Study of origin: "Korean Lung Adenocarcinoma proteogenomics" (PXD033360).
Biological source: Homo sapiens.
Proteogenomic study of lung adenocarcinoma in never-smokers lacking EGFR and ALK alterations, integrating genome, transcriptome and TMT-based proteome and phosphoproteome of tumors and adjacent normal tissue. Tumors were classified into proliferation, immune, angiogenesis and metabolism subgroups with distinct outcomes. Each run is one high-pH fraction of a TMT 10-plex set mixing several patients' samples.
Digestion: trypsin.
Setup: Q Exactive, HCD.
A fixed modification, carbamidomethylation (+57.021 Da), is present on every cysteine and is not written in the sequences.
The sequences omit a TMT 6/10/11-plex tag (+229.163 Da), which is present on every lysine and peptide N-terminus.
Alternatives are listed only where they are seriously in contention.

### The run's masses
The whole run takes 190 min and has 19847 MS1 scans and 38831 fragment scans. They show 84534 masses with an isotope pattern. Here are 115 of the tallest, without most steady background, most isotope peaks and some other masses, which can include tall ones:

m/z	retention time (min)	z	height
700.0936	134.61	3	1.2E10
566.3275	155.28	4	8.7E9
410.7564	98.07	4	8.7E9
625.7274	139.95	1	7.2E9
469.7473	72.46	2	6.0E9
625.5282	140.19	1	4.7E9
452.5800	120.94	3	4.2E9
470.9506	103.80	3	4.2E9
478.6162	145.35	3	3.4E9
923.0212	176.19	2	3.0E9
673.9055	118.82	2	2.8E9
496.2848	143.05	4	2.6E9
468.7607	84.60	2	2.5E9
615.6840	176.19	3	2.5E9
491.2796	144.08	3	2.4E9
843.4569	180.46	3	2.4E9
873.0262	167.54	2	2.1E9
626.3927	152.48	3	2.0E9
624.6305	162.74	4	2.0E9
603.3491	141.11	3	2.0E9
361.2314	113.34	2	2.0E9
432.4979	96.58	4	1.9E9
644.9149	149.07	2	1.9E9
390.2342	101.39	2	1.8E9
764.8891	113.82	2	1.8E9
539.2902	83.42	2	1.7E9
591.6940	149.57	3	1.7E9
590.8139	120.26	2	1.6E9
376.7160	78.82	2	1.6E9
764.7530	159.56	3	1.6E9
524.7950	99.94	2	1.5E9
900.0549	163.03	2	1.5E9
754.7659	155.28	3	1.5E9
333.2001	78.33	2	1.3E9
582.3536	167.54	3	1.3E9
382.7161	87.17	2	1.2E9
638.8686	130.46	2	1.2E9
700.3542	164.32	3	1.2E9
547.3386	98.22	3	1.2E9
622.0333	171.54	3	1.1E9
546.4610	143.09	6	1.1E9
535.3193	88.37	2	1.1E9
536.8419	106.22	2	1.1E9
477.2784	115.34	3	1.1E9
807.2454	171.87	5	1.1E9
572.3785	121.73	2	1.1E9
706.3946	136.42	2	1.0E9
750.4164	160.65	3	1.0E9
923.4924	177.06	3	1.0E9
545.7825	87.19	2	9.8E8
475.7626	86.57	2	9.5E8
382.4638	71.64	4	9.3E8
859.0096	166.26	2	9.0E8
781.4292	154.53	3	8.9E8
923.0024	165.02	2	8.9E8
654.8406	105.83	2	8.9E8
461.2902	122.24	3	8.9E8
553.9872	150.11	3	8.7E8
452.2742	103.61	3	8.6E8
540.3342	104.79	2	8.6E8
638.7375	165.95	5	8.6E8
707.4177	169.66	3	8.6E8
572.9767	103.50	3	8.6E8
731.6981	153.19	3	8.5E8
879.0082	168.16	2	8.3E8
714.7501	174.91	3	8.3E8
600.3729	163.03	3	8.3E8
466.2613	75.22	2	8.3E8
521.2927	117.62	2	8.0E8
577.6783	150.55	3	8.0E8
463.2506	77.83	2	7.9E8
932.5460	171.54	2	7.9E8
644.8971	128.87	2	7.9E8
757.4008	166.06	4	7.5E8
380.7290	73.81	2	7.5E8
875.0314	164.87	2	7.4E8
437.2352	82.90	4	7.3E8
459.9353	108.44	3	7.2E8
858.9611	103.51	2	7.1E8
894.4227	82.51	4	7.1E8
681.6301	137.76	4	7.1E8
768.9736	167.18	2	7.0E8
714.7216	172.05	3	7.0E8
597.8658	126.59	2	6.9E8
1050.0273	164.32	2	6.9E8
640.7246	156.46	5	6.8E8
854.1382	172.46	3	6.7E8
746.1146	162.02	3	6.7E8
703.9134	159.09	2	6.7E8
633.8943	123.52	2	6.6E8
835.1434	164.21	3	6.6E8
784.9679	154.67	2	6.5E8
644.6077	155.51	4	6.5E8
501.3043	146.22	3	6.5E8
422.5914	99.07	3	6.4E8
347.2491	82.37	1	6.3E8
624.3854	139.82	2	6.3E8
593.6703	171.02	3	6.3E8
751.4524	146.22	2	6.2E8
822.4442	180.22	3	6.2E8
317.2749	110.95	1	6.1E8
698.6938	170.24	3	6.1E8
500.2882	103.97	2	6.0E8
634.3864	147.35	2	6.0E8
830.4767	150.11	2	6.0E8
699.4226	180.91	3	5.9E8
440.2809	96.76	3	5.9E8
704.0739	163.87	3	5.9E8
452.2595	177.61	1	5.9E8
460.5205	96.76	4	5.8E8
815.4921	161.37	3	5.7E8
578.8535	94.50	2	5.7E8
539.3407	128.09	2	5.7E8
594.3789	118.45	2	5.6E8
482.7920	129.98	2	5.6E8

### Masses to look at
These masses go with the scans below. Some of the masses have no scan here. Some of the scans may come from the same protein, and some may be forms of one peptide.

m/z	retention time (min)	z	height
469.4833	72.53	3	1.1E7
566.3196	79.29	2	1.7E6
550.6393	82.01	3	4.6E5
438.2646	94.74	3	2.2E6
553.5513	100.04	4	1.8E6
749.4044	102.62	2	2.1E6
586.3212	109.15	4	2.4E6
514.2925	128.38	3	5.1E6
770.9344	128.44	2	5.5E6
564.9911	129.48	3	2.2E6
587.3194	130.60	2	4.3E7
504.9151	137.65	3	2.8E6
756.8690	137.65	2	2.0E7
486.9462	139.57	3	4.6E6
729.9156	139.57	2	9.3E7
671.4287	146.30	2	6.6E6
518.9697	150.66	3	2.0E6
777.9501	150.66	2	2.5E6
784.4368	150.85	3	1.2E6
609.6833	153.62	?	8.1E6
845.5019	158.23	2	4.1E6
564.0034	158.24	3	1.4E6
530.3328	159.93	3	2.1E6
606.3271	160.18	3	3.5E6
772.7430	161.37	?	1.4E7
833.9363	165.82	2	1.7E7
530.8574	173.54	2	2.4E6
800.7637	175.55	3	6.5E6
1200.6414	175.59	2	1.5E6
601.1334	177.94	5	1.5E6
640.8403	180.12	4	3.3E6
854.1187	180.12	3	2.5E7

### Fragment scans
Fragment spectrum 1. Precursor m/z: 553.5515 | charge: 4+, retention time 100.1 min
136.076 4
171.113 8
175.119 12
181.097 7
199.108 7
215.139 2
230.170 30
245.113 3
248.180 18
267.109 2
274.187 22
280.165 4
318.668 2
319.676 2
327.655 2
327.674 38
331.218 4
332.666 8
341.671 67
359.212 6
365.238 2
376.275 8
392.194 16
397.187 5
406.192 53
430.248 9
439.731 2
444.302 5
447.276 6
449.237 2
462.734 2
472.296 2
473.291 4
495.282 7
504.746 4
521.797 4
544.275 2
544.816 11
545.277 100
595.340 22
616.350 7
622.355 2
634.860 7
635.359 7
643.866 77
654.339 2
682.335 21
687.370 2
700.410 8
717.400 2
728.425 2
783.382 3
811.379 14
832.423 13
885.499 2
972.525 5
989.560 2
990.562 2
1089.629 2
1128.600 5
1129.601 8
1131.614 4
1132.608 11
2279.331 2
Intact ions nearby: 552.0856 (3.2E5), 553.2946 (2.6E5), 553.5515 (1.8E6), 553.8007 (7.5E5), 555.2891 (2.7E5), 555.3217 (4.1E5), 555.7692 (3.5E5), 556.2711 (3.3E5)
First choice: EADHEIPTVSGSRKPE isolated at M+1 [high]
Ions assigned:
- 171.113: int(PT-CO)
- 181.097: int(PT-H2O)
- 199.108: int(PT)
- 230.170: intact tag
- 245.113: y2
- 267.109: int(HE)
- 331.218: a1
- 332.666: b4-H2O^2+
- 341.671: b4^2+
- 359.212: b1
- 397.187: b5-H2O^2+
- 406.192: b5^2+
- 430.248: b2
- 462.734: b6^2+
- 495.282: y7^2+
- 544.816: y8^2+
- 545.277: b3
- 595.340: y9^2+
- 634.860: y10-H2O^2+
- 635.359: y10-NH3^2+
- 643.866: y10^2+
- 654.339: a4
- 682.335: b4
- 700.410: y11^2+
- 783.382: a5
- 811.379: b5
- 885.499: y6-NH3
- 972.525: y7-NH3
- 989.560: y7
- 990.562: y7 iso1

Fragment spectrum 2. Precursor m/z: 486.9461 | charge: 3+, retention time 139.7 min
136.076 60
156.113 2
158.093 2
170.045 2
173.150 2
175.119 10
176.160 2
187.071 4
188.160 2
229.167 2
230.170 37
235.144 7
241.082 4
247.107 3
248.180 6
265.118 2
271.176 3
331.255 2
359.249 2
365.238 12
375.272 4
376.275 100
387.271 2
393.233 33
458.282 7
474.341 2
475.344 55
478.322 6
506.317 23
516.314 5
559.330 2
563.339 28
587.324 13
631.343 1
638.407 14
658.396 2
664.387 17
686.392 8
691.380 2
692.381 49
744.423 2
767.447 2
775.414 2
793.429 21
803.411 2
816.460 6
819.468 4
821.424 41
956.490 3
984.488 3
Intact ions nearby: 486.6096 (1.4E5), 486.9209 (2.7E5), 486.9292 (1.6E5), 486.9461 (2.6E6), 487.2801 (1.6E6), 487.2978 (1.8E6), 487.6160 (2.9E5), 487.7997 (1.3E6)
First choice: YLGEEYVK [high]
Ions assigned:
- 136.076: imm. Y
- 187.071: int(GE)
- 230.170: intact tag
- 359.249: y1-NH3
- 365.238: a1
- 376.275: y1
- 393.233: b1
- 475.344: y2
- 478.322: a2
- 506.317: b2
- 563.339: b3
- 638.407: y3
- 664.387: a4
- 692.381: b4
- 767.447: y4
- 793.429: a5
- 803.411: b5-H2O
- 821.424: b5
- 956.490: a6
- 984.488: b6

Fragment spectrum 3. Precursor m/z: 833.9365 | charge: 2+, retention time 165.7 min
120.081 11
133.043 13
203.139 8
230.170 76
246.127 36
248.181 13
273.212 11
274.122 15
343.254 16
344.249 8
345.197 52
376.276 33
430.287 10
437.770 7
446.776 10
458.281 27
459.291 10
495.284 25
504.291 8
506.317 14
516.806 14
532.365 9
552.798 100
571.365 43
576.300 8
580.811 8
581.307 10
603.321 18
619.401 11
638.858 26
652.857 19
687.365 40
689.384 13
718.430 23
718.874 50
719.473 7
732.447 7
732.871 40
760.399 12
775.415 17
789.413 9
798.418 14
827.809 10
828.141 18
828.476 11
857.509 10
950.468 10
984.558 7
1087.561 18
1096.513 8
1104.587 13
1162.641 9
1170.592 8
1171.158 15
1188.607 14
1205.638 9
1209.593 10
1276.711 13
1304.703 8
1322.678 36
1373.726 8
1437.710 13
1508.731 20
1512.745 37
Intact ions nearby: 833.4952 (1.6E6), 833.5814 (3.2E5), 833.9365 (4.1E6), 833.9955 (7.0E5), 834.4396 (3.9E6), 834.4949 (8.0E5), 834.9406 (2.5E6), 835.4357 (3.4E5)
First choice: DLLFRDDTVCLA [high]
Ions assigned:
- 120.081: imm. F
- 133.043: imm. C(cam)
- 203.139: y2
- 230.170: intact tag
- 246.127: int(CL-CO)
- 274.122: int(CL)
- 345.197: b1
- 430.287: a2
- 458.281: b2
- 495.284: b6^2+
- 552.798: b7^2+
- 571.365: b3
- 603.321: b8^2+
- 652.857: b9^2+
- 718.430: b4
- 732.871: b10^2+
- 789.413: b11^2+
- 857.509: b5-NH3
- 1087.561: b7-NH3
- 1096.513: y9
- 1104.587: b7
- 1188.607: b8-NH3
- 1205.638: b8
- 1209.593: y10
- 1276.711: a9
- 1304.703: b9
- 1322.678: y11

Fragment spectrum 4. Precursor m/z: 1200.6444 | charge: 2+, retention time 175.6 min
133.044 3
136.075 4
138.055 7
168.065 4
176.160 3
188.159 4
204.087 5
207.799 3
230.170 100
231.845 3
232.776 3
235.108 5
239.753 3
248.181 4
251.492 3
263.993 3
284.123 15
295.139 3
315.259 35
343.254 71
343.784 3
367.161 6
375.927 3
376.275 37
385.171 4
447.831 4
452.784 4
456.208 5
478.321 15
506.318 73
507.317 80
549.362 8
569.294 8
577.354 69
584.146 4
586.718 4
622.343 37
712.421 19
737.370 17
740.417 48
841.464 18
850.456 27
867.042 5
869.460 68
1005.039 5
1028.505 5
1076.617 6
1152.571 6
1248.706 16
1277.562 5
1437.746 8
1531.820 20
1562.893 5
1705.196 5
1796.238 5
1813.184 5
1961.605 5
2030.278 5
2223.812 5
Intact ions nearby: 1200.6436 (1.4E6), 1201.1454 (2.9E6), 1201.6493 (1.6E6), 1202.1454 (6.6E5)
First choice: LYAYEPADTALLLDN(deam)MK [high]
Ions assigned:
- 136.075: imm. Y
- 230.170: intact tag
- 235.108: int(YA)
- 284.123: int(PAD)
- 315.259: a1
- 343.254: b1
- 376.275: y1
- 385.171: int(PADT)
- 456.208: int(PADTA)
- 478.321: a2
- 506.318: b2
- 507.317: y2
- 549.362: a3
- 569.294: int(PADTAL)
- 577.354: b3
- 622.343: y3
- 712.421: a4
- 737.370: y4
- 740.417: b4
- 841.464: a5
- 850.456: y5
- 869.460: b5
- 1076.617: y7
- 1152.571: b8
- 1248.706: y9
- 1437.746: b11
- 1531.820: y12

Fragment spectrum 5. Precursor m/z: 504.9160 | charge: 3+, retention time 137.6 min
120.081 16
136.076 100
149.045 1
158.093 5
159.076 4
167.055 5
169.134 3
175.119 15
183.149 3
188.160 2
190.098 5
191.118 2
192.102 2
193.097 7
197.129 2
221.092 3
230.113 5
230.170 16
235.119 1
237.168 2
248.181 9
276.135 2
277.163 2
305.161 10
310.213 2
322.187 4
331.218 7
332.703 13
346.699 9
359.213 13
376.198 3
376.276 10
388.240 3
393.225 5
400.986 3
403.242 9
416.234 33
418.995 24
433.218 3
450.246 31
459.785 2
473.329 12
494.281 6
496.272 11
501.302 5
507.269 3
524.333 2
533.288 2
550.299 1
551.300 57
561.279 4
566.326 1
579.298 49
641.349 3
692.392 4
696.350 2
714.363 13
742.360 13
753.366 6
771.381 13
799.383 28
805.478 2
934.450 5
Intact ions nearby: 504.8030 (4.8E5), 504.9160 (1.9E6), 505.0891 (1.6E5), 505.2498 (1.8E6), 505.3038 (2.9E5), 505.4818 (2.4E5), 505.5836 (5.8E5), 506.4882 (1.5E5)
First choice: EGYYGYTGAFR [high]
Ions assigned:
- 120.081: imm. F
- 136.076: imm. Y
- 158.093: y1-NH3
- 159.076: int(TG)
- 175.119: y1
- 193.097: int(GY-CO)
- 221.092: int(GY)
- 230.113: int(TGA)
- 230.170: intact tag
- 276.135: int(GAF)
- 305.161: y2-NH3
- 322.187: y2
- 331.218: a1
- 359.213: b1
- 376.198: y3-NH3
- 388.240: a2
- 393.225: y3
- 416.234: b2
- 433.218: y4-NH3
- 450.246: y4
- 533.288: y5-H2O
- 579.298: b3
- 696.350: y6-H2O
- 714.363: y6
- 742.360: b4
- 753.366: y7-H2O
- 771.381: y7
- 799.383: b5
- 934.450: y8

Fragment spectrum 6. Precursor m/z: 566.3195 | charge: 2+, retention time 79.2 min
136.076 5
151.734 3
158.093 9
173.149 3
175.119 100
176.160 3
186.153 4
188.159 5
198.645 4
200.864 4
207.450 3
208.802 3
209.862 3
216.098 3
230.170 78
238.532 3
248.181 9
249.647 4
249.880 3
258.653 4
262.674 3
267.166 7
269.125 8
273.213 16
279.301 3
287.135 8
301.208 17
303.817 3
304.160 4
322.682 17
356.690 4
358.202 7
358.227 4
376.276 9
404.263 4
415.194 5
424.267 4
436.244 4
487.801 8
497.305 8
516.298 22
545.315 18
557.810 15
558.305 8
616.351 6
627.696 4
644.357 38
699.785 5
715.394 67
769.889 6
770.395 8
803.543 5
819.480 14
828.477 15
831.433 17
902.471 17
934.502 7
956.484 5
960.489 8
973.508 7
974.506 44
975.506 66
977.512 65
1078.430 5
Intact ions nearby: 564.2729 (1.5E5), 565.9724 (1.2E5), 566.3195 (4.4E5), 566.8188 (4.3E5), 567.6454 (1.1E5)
First choice: ASQQAIER [high]
Ions assigned:
- 158.093: y1-NH3
- 175.119: y1
- 230.170: intact tag
- 273.213: a1
- 287.135: y2-NH3
- 301.208: b1
- 304.160: y2
- 415.194: int(SQQA)
- 516.298: b3
- 557.810: prec-NH3^2+
- 644.357: b4
- 715.394: b5
- 828.477: b6
- 831.433: y7

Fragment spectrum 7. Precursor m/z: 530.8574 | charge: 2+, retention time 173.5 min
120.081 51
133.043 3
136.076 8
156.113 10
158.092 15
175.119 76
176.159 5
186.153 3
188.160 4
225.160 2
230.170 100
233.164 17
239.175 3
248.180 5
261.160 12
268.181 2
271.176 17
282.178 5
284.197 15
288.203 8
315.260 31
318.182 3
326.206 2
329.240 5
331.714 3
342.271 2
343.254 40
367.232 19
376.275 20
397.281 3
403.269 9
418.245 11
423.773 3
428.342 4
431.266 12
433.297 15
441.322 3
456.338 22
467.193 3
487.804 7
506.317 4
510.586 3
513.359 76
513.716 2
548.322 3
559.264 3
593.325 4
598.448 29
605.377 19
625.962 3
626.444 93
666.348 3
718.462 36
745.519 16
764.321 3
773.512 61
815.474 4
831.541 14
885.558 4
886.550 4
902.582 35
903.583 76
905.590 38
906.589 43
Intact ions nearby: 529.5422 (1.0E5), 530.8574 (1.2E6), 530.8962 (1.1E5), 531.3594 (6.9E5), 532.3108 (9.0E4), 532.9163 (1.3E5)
First choice: ILGLFIR [fairly high]
Ions assigned:
- 120.081: imm. F
- 158.092: y1-NH3
- 175.119: y1
- 230.170: intact tag
- 233.164: int(LF-CO)
- 261.160: int(LF)
- 271.176: y2-NH3
- 284.197: int(LGL)
- 288.203: y2
- 315.260: a1
- 318.182: int(GLF)
- 343.254: b1
- 418.245: y3-NH3
- 428.342: a2
- 431.266: int(LGLF)
- 456.338: b2
- 513.359: b3
- 598.448: a4
- 605.377: y5
- 626.444: b4
- 718.462: y6
- 745.519: a5
- 773.512: b5

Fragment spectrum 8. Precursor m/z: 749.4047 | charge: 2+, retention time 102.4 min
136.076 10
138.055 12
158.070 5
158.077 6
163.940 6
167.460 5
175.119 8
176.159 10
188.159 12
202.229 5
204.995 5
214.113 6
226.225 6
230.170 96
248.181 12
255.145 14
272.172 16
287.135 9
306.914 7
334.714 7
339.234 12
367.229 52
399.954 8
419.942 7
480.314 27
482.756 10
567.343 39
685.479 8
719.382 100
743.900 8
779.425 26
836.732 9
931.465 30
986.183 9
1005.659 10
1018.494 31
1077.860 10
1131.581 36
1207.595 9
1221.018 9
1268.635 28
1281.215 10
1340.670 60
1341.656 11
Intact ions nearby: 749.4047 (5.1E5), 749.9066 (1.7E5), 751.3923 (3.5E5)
First choice: HLSPDGQYVPR [high]
Ions assigned:
- 136.076: imm. Y
- 175.119: y1
- 230.170: intact tag
- 255.145: y2-NH3
- 272.172: y2
- 339.234: a1
- 367.229: b1
- 480.314: b2
- 482.756: b7^2+
- 567.343: b3
- 719.382: y6
- 779.425: b5
- 931.465: y8
- 1018.494: y9
- 1131.581: y10

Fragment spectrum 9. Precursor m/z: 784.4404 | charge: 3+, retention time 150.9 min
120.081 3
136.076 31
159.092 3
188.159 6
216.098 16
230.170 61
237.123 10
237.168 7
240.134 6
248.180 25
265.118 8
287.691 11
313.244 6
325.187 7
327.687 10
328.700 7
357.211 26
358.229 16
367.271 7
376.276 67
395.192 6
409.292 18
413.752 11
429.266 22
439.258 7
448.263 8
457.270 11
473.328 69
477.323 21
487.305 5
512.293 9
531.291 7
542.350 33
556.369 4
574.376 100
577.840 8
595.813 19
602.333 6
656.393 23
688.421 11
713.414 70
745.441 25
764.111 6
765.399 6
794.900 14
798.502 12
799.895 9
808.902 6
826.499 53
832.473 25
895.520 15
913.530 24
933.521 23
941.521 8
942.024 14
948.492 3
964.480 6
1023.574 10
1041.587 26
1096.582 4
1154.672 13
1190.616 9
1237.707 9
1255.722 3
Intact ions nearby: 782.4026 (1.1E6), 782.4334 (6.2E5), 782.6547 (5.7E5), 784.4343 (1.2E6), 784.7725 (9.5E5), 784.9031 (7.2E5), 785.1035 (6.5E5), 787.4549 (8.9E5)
First choice: QALNGLSQLTYTSGNPTK [high]
Ions assigned:
- 136.076: imm. Y
- 216.098: int(SQ)
- 230.170: intact tag
- 237.123: int(TY-CO)
- 265.118: int(TY)
- 287.691: y3^2+
- 358.229: b1
- 376.276: y1
- 429.266: b2
- 477.323: y2
- 542.350: b3
- 556.369: y3-H2O
- 574.376: y3
- 656.393: b4
- 688.421: y4
- 713.414: b5
- 745.441: y5
- 798.502: a6
- 826.499: b6
- 832.473: y6
- 895.520: b7-H2O
- 913.530: b7
- 933.521: y7
- 1023.574: b8-H2O
- 1041.587: b8
- 1096.582: y8
- 1154.672: b9
- 1237.707: b10-H2O
- 1255.722: b10

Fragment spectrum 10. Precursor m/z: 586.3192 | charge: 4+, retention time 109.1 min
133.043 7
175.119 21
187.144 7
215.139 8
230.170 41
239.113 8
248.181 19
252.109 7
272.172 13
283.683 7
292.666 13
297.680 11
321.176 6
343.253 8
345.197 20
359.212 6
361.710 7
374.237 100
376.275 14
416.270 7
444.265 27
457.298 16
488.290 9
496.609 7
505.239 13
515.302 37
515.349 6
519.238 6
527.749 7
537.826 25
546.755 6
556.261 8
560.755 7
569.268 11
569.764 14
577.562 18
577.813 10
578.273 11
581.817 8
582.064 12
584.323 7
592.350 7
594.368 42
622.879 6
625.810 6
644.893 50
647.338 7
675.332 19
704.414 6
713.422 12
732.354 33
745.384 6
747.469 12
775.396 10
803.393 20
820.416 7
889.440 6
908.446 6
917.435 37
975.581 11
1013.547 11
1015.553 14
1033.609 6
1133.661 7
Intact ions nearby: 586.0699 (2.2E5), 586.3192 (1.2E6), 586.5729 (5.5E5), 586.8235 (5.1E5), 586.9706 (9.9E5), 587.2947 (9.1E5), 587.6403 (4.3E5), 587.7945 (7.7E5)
First choice: DVACGANHTLVLDSQKR [high]
Ions assigned:
- 133.043: imm. C(cam)
- 175.119: y1
- 187.144: int(TL-CO)
- 215.139: int(TL)
- 230.170: intact tag
- 239.113: int(HT)
- 252.109: int(NH)
- 345.197: b1
- 374.237: y4^2+
- 416.270: a2
- 444.265: b2
- 488.290: y6^2+
- 515.302: b3
- 515.349: y2-NH3
- 519.238: b8-NH3^2+
- 527.749: b8^2+
- 537.826: y7^2+
- 569.268: b9-H2O^2+
- 569.764: b9-NH3^2+
- 578.273: b9^2+
- 581.817: prec-H2O^4+
- 582.064: prec-NH3^4+
- 594.368: y8^2+
- 625.810: b10-H2O^2+
- 644.893: y9^2+
- 647.338: a4
- 675.332: b4
- 704.414: y10-H2O^2+
- 713.422: y10^2+
- 732.354: b5
- 747.469: y4
- 775.396: a6
- 803.393: b6
- 889.440: a7
- 917.435: b7
- 975.581: y6

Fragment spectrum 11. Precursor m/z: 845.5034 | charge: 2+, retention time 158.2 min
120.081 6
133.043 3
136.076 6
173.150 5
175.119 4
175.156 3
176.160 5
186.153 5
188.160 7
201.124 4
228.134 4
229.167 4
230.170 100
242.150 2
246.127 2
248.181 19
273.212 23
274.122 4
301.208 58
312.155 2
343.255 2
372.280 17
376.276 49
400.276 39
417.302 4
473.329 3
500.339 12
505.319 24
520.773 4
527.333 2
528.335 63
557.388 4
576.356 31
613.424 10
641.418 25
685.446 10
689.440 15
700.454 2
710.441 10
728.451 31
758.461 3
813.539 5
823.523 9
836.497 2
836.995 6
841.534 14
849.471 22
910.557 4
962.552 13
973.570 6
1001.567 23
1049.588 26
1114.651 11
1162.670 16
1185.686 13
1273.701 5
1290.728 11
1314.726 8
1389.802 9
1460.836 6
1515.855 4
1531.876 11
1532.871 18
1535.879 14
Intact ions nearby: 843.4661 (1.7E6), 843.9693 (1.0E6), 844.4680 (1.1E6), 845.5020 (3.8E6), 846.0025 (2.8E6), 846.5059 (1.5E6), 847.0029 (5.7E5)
First choice: AVQLSLCLAEK [high]
Ions assigned:
- 133.043: imm. C(cam)
- 201.124: int(LS)
- 228.134: int(VQ)
- 230.170: intact tag
- 242.150: int(QL)
- 246.127: int(LC-CO)
- 273.212: a1
- 274.122: int(LC)
- 301.208: b1
- 372.280: a2
- 376.276: y1
- 400.276: b2
- 500.339: a3
- 505.319: y2
- 528.335: b3
- 576.356: y3
- 613.424: a4
- 641.418: b4
- 689.440: y4
- 700.454: a5
- 710.441: b5-H2O
- 728.451: b5
- 813.539: a6
- 823.523: b6-H2O
- 836.497: prec-H2O^2+
- 836.995: prec-NH3^2+
- 841.534: b6
- 849.471: y5
- 962.552: y6
- 973.570: a7
- 1001.567: b7
- 1049.588: y7
- 1114.651: b8
- 1162.670: y8
- 1185.686: b9
- 1273.701: y9-NH3
- 1290.728: y9
- 1314.726: b10
- 1389.802: y10

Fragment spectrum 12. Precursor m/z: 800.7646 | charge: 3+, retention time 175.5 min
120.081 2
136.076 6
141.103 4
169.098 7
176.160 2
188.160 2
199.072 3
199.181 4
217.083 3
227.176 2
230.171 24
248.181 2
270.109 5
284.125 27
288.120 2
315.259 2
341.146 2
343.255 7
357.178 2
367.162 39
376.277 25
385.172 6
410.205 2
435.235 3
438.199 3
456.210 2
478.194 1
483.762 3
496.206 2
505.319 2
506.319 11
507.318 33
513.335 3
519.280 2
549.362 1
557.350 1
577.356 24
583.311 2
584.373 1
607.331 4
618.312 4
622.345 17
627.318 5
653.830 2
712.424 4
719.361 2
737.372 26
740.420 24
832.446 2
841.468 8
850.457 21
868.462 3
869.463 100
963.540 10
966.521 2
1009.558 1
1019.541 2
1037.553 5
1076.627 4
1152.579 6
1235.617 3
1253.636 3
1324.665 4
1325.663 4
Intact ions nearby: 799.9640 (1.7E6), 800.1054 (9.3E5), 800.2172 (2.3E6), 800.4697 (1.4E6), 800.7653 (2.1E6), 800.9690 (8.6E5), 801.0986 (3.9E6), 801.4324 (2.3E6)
The same neutral mass as scan 4, in a different charge state and at about the same time. Shared peaks include that scan's b5, b8, y1, y2, y3, y4, y5 and y7.
First choice: LYAYEPADTALLLDN(deam)MK [high]
Ions assigned:
- 136.076: imm. Y
- 141.103: int(PA-CO)
- 169.098: int(PA)
- 199.072: int(DT-H2O)
- 199.181: int(LL-CO)
- 217.083: int(DT)
- 227.176: int(LL)
- 230.171: intact tag
- 270.109: int(ADT-H2O)
- 284.125: int(PAD)
- 288.120: int(ADT)
- 315.259: a1
- 343.255: b1
- 376.277: y1
- 385.172: int(PADT)
- 456.210: int(PADTA)
- 506.319: b2
- 507.318: y2
- 549.362: a3
- 577.356: b3
- 622.345: y3
- 712.424: a4
- 719.361: y4-H2O
- 737.372: y4
- 740.420: b4
- 832.446: y5-H2O
- 841.468: a5
- 850.457: y5
- 869.463: b5
- 963.540: y6
- 966.521: b6
- 1009.558: a7
- 1019.541: b7-H2O
- 1037.553: b7
- 1076.627: y7
- 1152.579: b8
- 1235.617: b9-H2O
- 1253.636: b9
- 1324.665: b10
- 1325.663: b10 iso1

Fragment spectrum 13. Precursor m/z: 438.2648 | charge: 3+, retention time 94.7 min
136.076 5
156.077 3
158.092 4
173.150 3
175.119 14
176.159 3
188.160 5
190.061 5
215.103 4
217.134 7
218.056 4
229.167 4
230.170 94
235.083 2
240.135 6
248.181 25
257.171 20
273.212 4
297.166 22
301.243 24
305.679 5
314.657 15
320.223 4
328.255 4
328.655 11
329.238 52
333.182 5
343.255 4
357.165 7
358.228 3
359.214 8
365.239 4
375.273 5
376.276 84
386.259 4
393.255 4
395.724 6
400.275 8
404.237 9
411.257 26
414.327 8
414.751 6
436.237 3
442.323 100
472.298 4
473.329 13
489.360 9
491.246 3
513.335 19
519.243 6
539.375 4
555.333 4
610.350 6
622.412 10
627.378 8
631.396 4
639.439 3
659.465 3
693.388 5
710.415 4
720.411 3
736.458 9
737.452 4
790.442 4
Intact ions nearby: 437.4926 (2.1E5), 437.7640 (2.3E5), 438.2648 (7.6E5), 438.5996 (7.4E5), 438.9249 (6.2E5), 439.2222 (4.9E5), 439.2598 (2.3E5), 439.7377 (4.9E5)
First choice: VLPM(ox)NHK [high]
Ions assigned:
- 230.170: intact tag
- 257.171: y2^2+
- 301.243: a1
- 305.679: y3-NH3^2+
- 329.238: b1
- 376.276: y1
- 404.237: y5-CH4SO^2+
- 414.327: a2
- 436.237: y5^2+
- 442.323: b2
- 513.335: y2
- 539.375: b3
- 610.350: y3-NH3
- 622.412: b4-CH4SO
- 627.378: y3
- 710.415: y4-CH4SO
- 736.458: b5-CH4SO

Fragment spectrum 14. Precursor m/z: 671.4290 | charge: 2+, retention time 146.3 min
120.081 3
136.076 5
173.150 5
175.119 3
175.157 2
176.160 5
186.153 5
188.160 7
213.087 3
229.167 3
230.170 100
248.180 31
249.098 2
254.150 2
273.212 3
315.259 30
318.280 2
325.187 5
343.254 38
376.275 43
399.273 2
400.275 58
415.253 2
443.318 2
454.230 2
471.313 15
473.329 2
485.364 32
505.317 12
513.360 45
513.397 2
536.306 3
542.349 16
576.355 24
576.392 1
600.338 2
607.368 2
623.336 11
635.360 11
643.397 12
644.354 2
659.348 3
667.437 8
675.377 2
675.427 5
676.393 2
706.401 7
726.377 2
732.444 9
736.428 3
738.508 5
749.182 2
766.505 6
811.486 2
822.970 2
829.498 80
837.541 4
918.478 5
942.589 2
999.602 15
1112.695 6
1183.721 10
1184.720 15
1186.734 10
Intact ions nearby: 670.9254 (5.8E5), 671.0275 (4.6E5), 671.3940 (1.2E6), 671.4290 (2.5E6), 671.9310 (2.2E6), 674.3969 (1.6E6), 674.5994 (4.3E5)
First choice: IGLPGVAEK [high]
Ions assigned:
- 230.170: intact tag
- 254.150: int(PGV)
- 315.259: a1
- 325.187: int(GLPG)
- 343.254: b1
- 376.275: y1
- 400.275: b2
- 415.253: y6^2+
- 454.230: int(PGVAE)
- 485.364: a3
- 505.317: y2
- 513.360: b3
- 576.355: y3
- 667.437: b5
- 675.427: y4
- 732.444: y5
- 738.508: a6
- 766.505: b6
- 811.486: y6-H2O
- 829.498: y6
- 837.541: b7
- 942.589: y7
- 999.602: y8

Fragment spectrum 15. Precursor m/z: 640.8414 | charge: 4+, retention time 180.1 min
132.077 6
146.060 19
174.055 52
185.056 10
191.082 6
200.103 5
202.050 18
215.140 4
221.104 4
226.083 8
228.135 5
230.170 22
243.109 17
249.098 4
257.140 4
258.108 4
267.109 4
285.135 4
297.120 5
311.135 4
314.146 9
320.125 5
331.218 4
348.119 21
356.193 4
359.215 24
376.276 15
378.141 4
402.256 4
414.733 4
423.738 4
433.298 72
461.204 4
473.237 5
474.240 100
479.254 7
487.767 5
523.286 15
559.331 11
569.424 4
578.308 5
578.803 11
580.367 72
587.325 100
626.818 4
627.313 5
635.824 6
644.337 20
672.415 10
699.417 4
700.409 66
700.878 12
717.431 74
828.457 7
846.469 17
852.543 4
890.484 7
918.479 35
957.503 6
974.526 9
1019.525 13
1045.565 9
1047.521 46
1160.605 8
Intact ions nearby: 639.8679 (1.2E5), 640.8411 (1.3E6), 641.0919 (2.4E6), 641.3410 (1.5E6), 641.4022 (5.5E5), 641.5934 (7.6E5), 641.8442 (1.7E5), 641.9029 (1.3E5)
First choice: EDLIW(diox)ELLNQAQEHFGK [fairly high]
Ions assigned:
- 200.103: int(QA)
- 228.135: int(LN)
- 230.170: intact tag
- 243.109: int(NQ)
- 249.098: int(EH-H2O)
- 257.140: int(HF-CO)
- 258.108: int(QE)
- 267.109: int(EH)
- 285.135: int(HF)
- 314.146: int(NQA)
- 320.125: int(W(diox)E-CO)
- 331.218: a1
- 348.119: int(W(diox)E)
- 356.193: int(LNQ)
- 359.215: b1
- 376.276: y1
- 414.733: y5-H2O^2+
- 423.738: y5^2+
- 433.298: y2
- 461.204: int(IW(diox)E)
- 474.240: b2
- 479.254: y6-NH3^2+
- 487.767: y6^2+
- 523.286: y7^2+
- 559.331: a3
- 578.308: y8-H2O^2+
- 578.803: y8-NH3^2+
- 580.367: y3
- 587.325: b3
- 635.824: y9-NH3^2+
- 644.337: y9^2+
- 672.415: a4
- 699.417: y4-H2O
- 700.409: b4
- 700.878: y10^2+
- 717.431: y4
- 828.457: y5-H2O
- 846.469: y5
- 890.484: a5
- 918.479: b5
- 957.503: y6-NH3
- 974.526: y6
- 1019.525: a6
- 1045.565: y7
- 1047.521: b6
- 1160.605: b7

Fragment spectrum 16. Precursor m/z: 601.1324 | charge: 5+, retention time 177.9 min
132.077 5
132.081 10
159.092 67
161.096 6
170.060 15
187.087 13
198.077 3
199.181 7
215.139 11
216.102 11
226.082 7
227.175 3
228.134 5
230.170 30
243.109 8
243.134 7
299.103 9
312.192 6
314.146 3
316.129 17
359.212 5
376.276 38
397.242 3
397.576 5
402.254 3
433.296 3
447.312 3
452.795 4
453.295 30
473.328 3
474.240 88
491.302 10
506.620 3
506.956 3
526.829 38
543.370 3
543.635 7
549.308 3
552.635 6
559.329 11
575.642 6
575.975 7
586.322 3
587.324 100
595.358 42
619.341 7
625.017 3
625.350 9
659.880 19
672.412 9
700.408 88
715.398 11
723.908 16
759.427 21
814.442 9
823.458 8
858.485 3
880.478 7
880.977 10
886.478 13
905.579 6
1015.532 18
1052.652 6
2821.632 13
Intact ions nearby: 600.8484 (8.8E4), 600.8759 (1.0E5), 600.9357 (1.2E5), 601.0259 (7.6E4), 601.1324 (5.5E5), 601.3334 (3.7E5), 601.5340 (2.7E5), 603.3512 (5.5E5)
First choice: EDLIWELLNQAQEHFGKDK isolated at M+1 [fairly high] / EDLIWELLN(deam)QAQEHFGKDK [very low]
Ions assigned for the first candidate:
- 159.092: imm. W
- 199.181: int(LI-CO)
- 215.139: int(EL-CO)
- 227.175: int(LI)
- 228.134: int(LN)
- 230.170: intact tag
- 243.109: int(NQ)
- 243.134: int(EL)
- 314.146: int(NQA)
- 316.129: int(WE)
- 359.212: b1
- 376.276: y1
- 397.242: y6^3+
- 397.576: y6^3+ iso1
- 453.295: y4^2+
- 474.240: b2
- 491.302: y2
- 506.620: y9^3+
- 506.956: y9^3+ iso1
- 526.829: y5^2+
- 549.308: y10^3+
- 559.329: a3
- 587.324: b3
- 595.358: y6^2+
- 625.017: y12^3+
- 625.350: y12^3+ iso1
- 659.880: y7^2+
- 672.412: a4
- 700.408: b4
- 715.398: y8-NH3^2+
- 723.908: y8^2+
- 759.427: y9^2+
- 823.458: y10^2+
- 880.478: y11^2+
- 880.977: y11^2+ iso1
- 905.579: y4
- 1015.532: b6
- 1052.652: y5

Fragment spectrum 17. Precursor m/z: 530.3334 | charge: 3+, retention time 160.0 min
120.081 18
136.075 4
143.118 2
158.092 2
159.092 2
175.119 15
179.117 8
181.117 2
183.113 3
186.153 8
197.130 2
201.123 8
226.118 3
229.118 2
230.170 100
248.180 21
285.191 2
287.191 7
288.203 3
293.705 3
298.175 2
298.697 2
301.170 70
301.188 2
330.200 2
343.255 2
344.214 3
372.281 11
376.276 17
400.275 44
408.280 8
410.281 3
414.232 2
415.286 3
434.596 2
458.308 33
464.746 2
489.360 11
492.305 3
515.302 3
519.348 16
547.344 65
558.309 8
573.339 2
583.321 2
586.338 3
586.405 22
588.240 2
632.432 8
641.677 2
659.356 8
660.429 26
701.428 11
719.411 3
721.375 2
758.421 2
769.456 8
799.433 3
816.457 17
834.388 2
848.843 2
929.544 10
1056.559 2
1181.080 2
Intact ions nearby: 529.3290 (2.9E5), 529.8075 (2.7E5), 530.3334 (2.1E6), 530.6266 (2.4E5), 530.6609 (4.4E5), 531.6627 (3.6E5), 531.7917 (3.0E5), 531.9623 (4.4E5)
First choice: none found

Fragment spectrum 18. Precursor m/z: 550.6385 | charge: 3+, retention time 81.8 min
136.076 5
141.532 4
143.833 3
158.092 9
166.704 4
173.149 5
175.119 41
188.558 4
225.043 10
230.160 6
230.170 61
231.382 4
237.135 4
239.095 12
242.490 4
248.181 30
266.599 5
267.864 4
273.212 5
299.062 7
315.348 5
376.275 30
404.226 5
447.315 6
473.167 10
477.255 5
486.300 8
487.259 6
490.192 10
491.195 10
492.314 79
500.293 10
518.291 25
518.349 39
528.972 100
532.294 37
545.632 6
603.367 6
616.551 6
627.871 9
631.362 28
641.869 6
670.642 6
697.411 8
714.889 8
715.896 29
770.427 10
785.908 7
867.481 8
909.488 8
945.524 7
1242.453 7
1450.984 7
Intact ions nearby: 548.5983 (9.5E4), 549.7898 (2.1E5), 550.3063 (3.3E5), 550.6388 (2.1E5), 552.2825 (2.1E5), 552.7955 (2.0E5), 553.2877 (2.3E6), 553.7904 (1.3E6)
First choice: unknown

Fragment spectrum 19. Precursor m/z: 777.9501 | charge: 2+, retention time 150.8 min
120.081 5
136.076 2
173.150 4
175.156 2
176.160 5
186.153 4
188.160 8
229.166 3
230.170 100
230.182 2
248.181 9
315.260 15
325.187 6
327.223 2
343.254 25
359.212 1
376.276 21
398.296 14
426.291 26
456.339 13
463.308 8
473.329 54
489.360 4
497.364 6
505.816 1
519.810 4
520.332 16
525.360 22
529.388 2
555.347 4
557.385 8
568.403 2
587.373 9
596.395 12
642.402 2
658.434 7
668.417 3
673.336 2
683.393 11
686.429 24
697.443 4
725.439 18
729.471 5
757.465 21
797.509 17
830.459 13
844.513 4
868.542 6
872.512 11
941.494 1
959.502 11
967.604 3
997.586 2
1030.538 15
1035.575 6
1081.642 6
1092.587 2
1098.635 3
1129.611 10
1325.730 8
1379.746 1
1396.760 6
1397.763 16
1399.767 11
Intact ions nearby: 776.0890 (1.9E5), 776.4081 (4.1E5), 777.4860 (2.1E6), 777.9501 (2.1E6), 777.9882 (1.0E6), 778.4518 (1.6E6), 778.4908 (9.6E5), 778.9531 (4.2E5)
First choice: PVVAEFYGSK [high]
Ions assigned:
- 120.081: imm. F
- 136.076: imm. Y
- 230.170: intact tag
- 327.223: b1
- 376.276: y1
- 398.296: a2
- 426.291: b2
- 463.308: y2
- 497.364: a3
- 520.332: y3
- 525.360: b3
- 568.403: a4
- 596.395: b4
- 683.393: y4
- 697.443: a5
- 725.439: b5
- 830.459: y5
- 844.513: a6
- 872.512: b6
- 941.494: y6-H2O
- 959.502: y6
- 1030.538: y7
- 1035.575: b7
- 1092.587: b8
- 1129.611: y8

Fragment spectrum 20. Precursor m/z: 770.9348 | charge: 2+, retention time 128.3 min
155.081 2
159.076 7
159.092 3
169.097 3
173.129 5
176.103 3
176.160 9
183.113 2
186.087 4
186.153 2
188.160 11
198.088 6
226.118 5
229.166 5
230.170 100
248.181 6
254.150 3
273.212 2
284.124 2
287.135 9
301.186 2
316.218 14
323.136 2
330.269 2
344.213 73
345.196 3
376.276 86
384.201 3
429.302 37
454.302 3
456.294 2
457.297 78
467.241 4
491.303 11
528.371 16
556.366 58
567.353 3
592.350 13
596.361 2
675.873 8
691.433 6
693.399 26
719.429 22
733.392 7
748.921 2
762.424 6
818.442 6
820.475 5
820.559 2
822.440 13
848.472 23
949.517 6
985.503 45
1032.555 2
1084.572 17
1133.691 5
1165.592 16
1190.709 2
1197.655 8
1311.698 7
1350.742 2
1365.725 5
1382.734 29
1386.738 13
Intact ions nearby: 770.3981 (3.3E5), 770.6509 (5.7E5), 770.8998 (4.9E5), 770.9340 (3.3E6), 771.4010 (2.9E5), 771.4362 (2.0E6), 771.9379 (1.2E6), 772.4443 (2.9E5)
First choice: NLVYETTDK [high]
Ions assigned:
- 230.170: intact tag
- 316.218: a1
- 344.213: b1
- 376.276: y1
- 429.302: a2
- 457.297: b2
- 491.303: y2
- 528.371: a3
- 556.366: b3
- 592.350: y3
- 691.433: a4
- 693.399: y4
- 719.429: b4
- 762.424: prec-NH3^2+
- 820.475: a5
- 822.440: y5
- 848.472: b5
- 949.517: b6
- 985.503: y6
- 1032.555: b7-H2O
- 1084.572: y7
- 1165.592: b8
- 1197.655: y8

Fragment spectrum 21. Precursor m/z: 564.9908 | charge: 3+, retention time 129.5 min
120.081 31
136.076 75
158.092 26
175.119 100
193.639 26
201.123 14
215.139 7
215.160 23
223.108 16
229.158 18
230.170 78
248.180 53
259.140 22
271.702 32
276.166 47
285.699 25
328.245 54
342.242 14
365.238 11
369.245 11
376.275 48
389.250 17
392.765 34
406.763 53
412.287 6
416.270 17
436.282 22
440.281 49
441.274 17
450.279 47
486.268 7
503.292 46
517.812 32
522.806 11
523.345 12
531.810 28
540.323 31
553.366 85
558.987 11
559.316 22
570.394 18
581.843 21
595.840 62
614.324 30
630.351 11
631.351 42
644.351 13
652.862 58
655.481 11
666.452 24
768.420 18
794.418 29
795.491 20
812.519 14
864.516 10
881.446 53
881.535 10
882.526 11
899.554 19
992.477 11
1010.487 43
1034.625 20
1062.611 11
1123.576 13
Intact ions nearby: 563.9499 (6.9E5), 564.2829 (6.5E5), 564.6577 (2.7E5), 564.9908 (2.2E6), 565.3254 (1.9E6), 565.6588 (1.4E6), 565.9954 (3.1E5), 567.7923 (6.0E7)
First choice: RALIESYQNLTR [high]
Ions assigned:
- 136.076: imm. Y
- 158.092: y1-NH3
- 175.119: y1
- 193.639: b1^2+
- 215.139: int(LT)
- 229.158: b2^2+
- 230.170: intact tag
- 259.140: y2-NH3
- 276.166: y2
- 285.699: b3^2+
- 342.242: b4^2+
- 389.250: y3
- 406.763: b5^2+
- 440.281: b2-NH3
- 441.274: b6-H2O^2+
- 450.279: b6^2+
- 486.268: y4-NH3
- 503.292: y4
- 522.806: b7-H2O^2+
- 531.810: b7^2+
- 553.366: b3-NH3
- 558.987: prec-H2O^3+
- 559.316: prec-NH3^3+
- 570.394: b3
- 595.840: b8^2+
- 614.324: y5-NH3
- 631.351: y5
- 644.351: b9-NH3^2+
- 652.862: b9^2+
- 666.452: b4-NH3
- 794.418: y6
- 795.491: b5-NH3
- 812.519: b5
- 881.446: y7
- 881.535: b6-H2O
- 882.526: b6-NH3
- 899.554: b6
- 992.477: y8-H2O
- 1010.487: y8
- 1034.625: a7
- 1062.611: b7
- 1123.576: y9

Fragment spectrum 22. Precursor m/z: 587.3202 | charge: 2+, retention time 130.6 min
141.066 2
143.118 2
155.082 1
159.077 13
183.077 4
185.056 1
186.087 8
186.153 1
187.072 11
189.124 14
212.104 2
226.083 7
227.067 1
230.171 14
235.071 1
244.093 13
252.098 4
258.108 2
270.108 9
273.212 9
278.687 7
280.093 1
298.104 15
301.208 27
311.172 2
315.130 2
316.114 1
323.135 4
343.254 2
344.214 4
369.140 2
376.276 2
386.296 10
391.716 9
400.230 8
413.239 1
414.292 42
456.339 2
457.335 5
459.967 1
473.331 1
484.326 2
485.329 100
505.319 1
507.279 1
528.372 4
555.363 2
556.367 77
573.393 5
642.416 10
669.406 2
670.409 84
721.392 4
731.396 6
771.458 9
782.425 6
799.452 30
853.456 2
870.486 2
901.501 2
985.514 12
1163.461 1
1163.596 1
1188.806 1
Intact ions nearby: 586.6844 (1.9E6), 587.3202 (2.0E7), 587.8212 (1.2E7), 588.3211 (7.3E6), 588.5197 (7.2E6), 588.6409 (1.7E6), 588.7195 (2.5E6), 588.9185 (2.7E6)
First choice: AIAANEADAV [high]
Ions assigned:
- 159.077: int(AD-CO)
- 186.087: int(AN)
- 187.072: int(AD)
- 189.124: y2
- 226.083: int(NE-H2O)
- 230.171: intact tag
- 244.093: int(NE)
- 258.108: int(ADA)
- 273.212: a1
- 298.104: int(EAD-H2O)
- 301.208: b1
- 315.130: int(ANE)
- 316.114: int(EAD)
- 386.296: a2
- 414.292: b2
- 457.335: a3
- 485.329: b3
- 528.372: a4
- 556.367: b4
- 642.416: a5
- 670.409: b5
- 771.458: a6
- 782.425: b6-NH3
- 799.452: b6
- 853.456: b7-NH3
- 870.486: b7
- 985.514: b8

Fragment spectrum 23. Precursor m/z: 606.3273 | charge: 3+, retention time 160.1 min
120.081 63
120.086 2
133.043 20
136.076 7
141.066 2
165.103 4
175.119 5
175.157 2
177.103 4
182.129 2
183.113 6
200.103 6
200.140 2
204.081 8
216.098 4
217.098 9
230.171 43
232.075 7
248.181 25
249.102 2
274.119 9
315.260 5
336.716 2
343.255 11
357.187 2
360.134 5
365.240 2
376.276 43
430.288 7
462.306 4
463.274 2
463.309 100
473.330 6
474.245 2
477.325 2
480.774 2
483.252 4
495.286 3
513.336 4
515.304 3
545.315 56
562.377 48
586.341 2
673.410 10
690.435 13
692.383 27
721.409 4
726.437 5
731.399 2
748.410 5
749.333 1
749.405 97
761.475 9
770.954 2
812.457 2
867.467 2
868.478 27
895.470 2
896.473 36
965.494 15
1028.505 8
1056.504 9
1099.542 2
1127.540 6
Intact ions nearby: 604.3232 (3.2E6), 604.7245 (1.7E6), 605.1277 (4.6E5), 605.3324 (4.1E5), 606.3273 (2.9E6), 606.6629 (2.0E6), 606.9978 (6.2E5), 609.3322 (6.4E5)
First choice: LSDFGFCAQVSK [high]
Ions assigned:
- 120.081: imm. F
- 133.043: imm. C(cam)
- 200.103: int(AQ)
- 204.081: int(CA-CO)
- 230.171: intact tag
- 232.075: int(CA)
- 315.260: a1
- 336.716: y4-H2O^2+
- 343.255: b1
- 360.134: int(CAQ)
- 376.276: y1
- 430.288: b2
- 463.309: y2
- 545.315: b3
- 562.377: y3
- 673.410: y4-NH3
- 690.435: y4
- 692.383: b4
- 721.409: a5
- 731.399: b5-H2O
- 749.405: b5
- 761.475: y5
- 868.478: a6
- 896.473: b6
- 1028.505: a7
- 1056.504: b7
- 1099.542: a8
- 1127.540: b8

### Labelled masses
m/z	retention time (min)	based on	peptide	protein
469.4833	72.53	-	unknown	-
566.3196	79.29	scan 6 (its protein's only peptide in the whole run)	ASQQAIER	DLG5 (rests on one peptide)
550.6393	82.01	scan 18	unknown	-
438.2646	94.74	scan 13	VLPM(ox)NHK	PSMC3
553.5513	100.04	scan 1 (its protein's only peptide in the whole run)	EADHEIPTVSGSRKPE isolated at M+1	SLC6A14 (rests on one peptide)
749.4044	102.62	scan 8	HLSPDGQYVPR	AGR2
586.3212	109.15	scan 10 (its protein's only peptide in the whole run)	DVACGANHTLVLDSQKR	RCC2 (rests on one peptide)
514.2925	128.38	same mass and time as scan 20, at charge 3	NLVYETTDK	AGR2
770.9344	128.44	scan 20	NLVYETTDK	AGR2
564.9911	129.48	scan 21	RALIESYQNLTR	ABI1
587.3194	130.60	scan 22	AIAANEADAV	TF
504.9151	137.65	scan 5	EGYYGYTGAFR	TF
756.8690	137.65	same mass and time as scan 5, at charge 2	EGYYGYTGAFR	TF
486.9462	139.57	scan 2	YLGEEYVK	TF
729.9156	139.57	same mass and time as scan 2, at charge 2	YLGEEYVK	TF
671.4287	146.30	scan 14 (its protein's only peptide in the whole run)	IGLPGVAEK	EXOSC5 (rests on one peptide)
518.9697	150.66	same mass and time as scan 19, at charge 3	PVVAEFYGSK	TF
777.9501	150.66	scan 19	PVVAEFYGSK	TF
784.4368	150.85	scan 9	QALNGLSQLTYTSGNPTK	UACA
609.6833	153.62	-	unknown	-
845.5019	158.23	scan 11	AVQLSLCLAEK	PARP14
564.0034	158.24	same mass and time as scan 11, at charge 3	AVQLSLCLAEK	PARP14
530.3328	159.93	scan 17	unknown	-
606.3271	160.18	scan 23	LSDFGFCAQVSK	PAK4 (or a close relative)
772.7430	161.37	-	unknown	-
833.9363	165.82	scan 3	DLLFRDDTVCLA	TF
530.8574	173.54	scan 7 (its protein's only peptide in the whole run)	ILGLFIR	PARD3B (rests on one peptide)
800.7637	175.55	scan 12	LYAYEPADTALLLDN(deam)MK	AGR2
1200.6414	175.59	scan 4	LYAYEPADTALLLDN(deam)MK	AGR2
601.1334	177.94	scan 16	EDLIWELLNQAQEHFGKDK isolated at M+1	TF
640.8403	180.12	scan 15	EDLIW(diox)ELLNQAQEHFGK	TF
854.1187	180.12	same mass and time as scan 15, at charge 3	EDLIW(diox)ELLNQAQEHFGK	TF

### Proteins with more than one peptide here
- Scans 2, 3, 5, 15, 16, 19 and 22: 7 peptides of Serotransferrin (TF, P02787). These scans cover residues 70-79, 98-107, 279-297, 531-541, 647-658 and 669-676 of its 698 residues.
- Scans 4, 8, 12 and 20: 3 peptides of Anterior gradient protein 2 homolog (AGR2, O95994). These scans cover residues 108-127 and 149-165 of its 175 residues.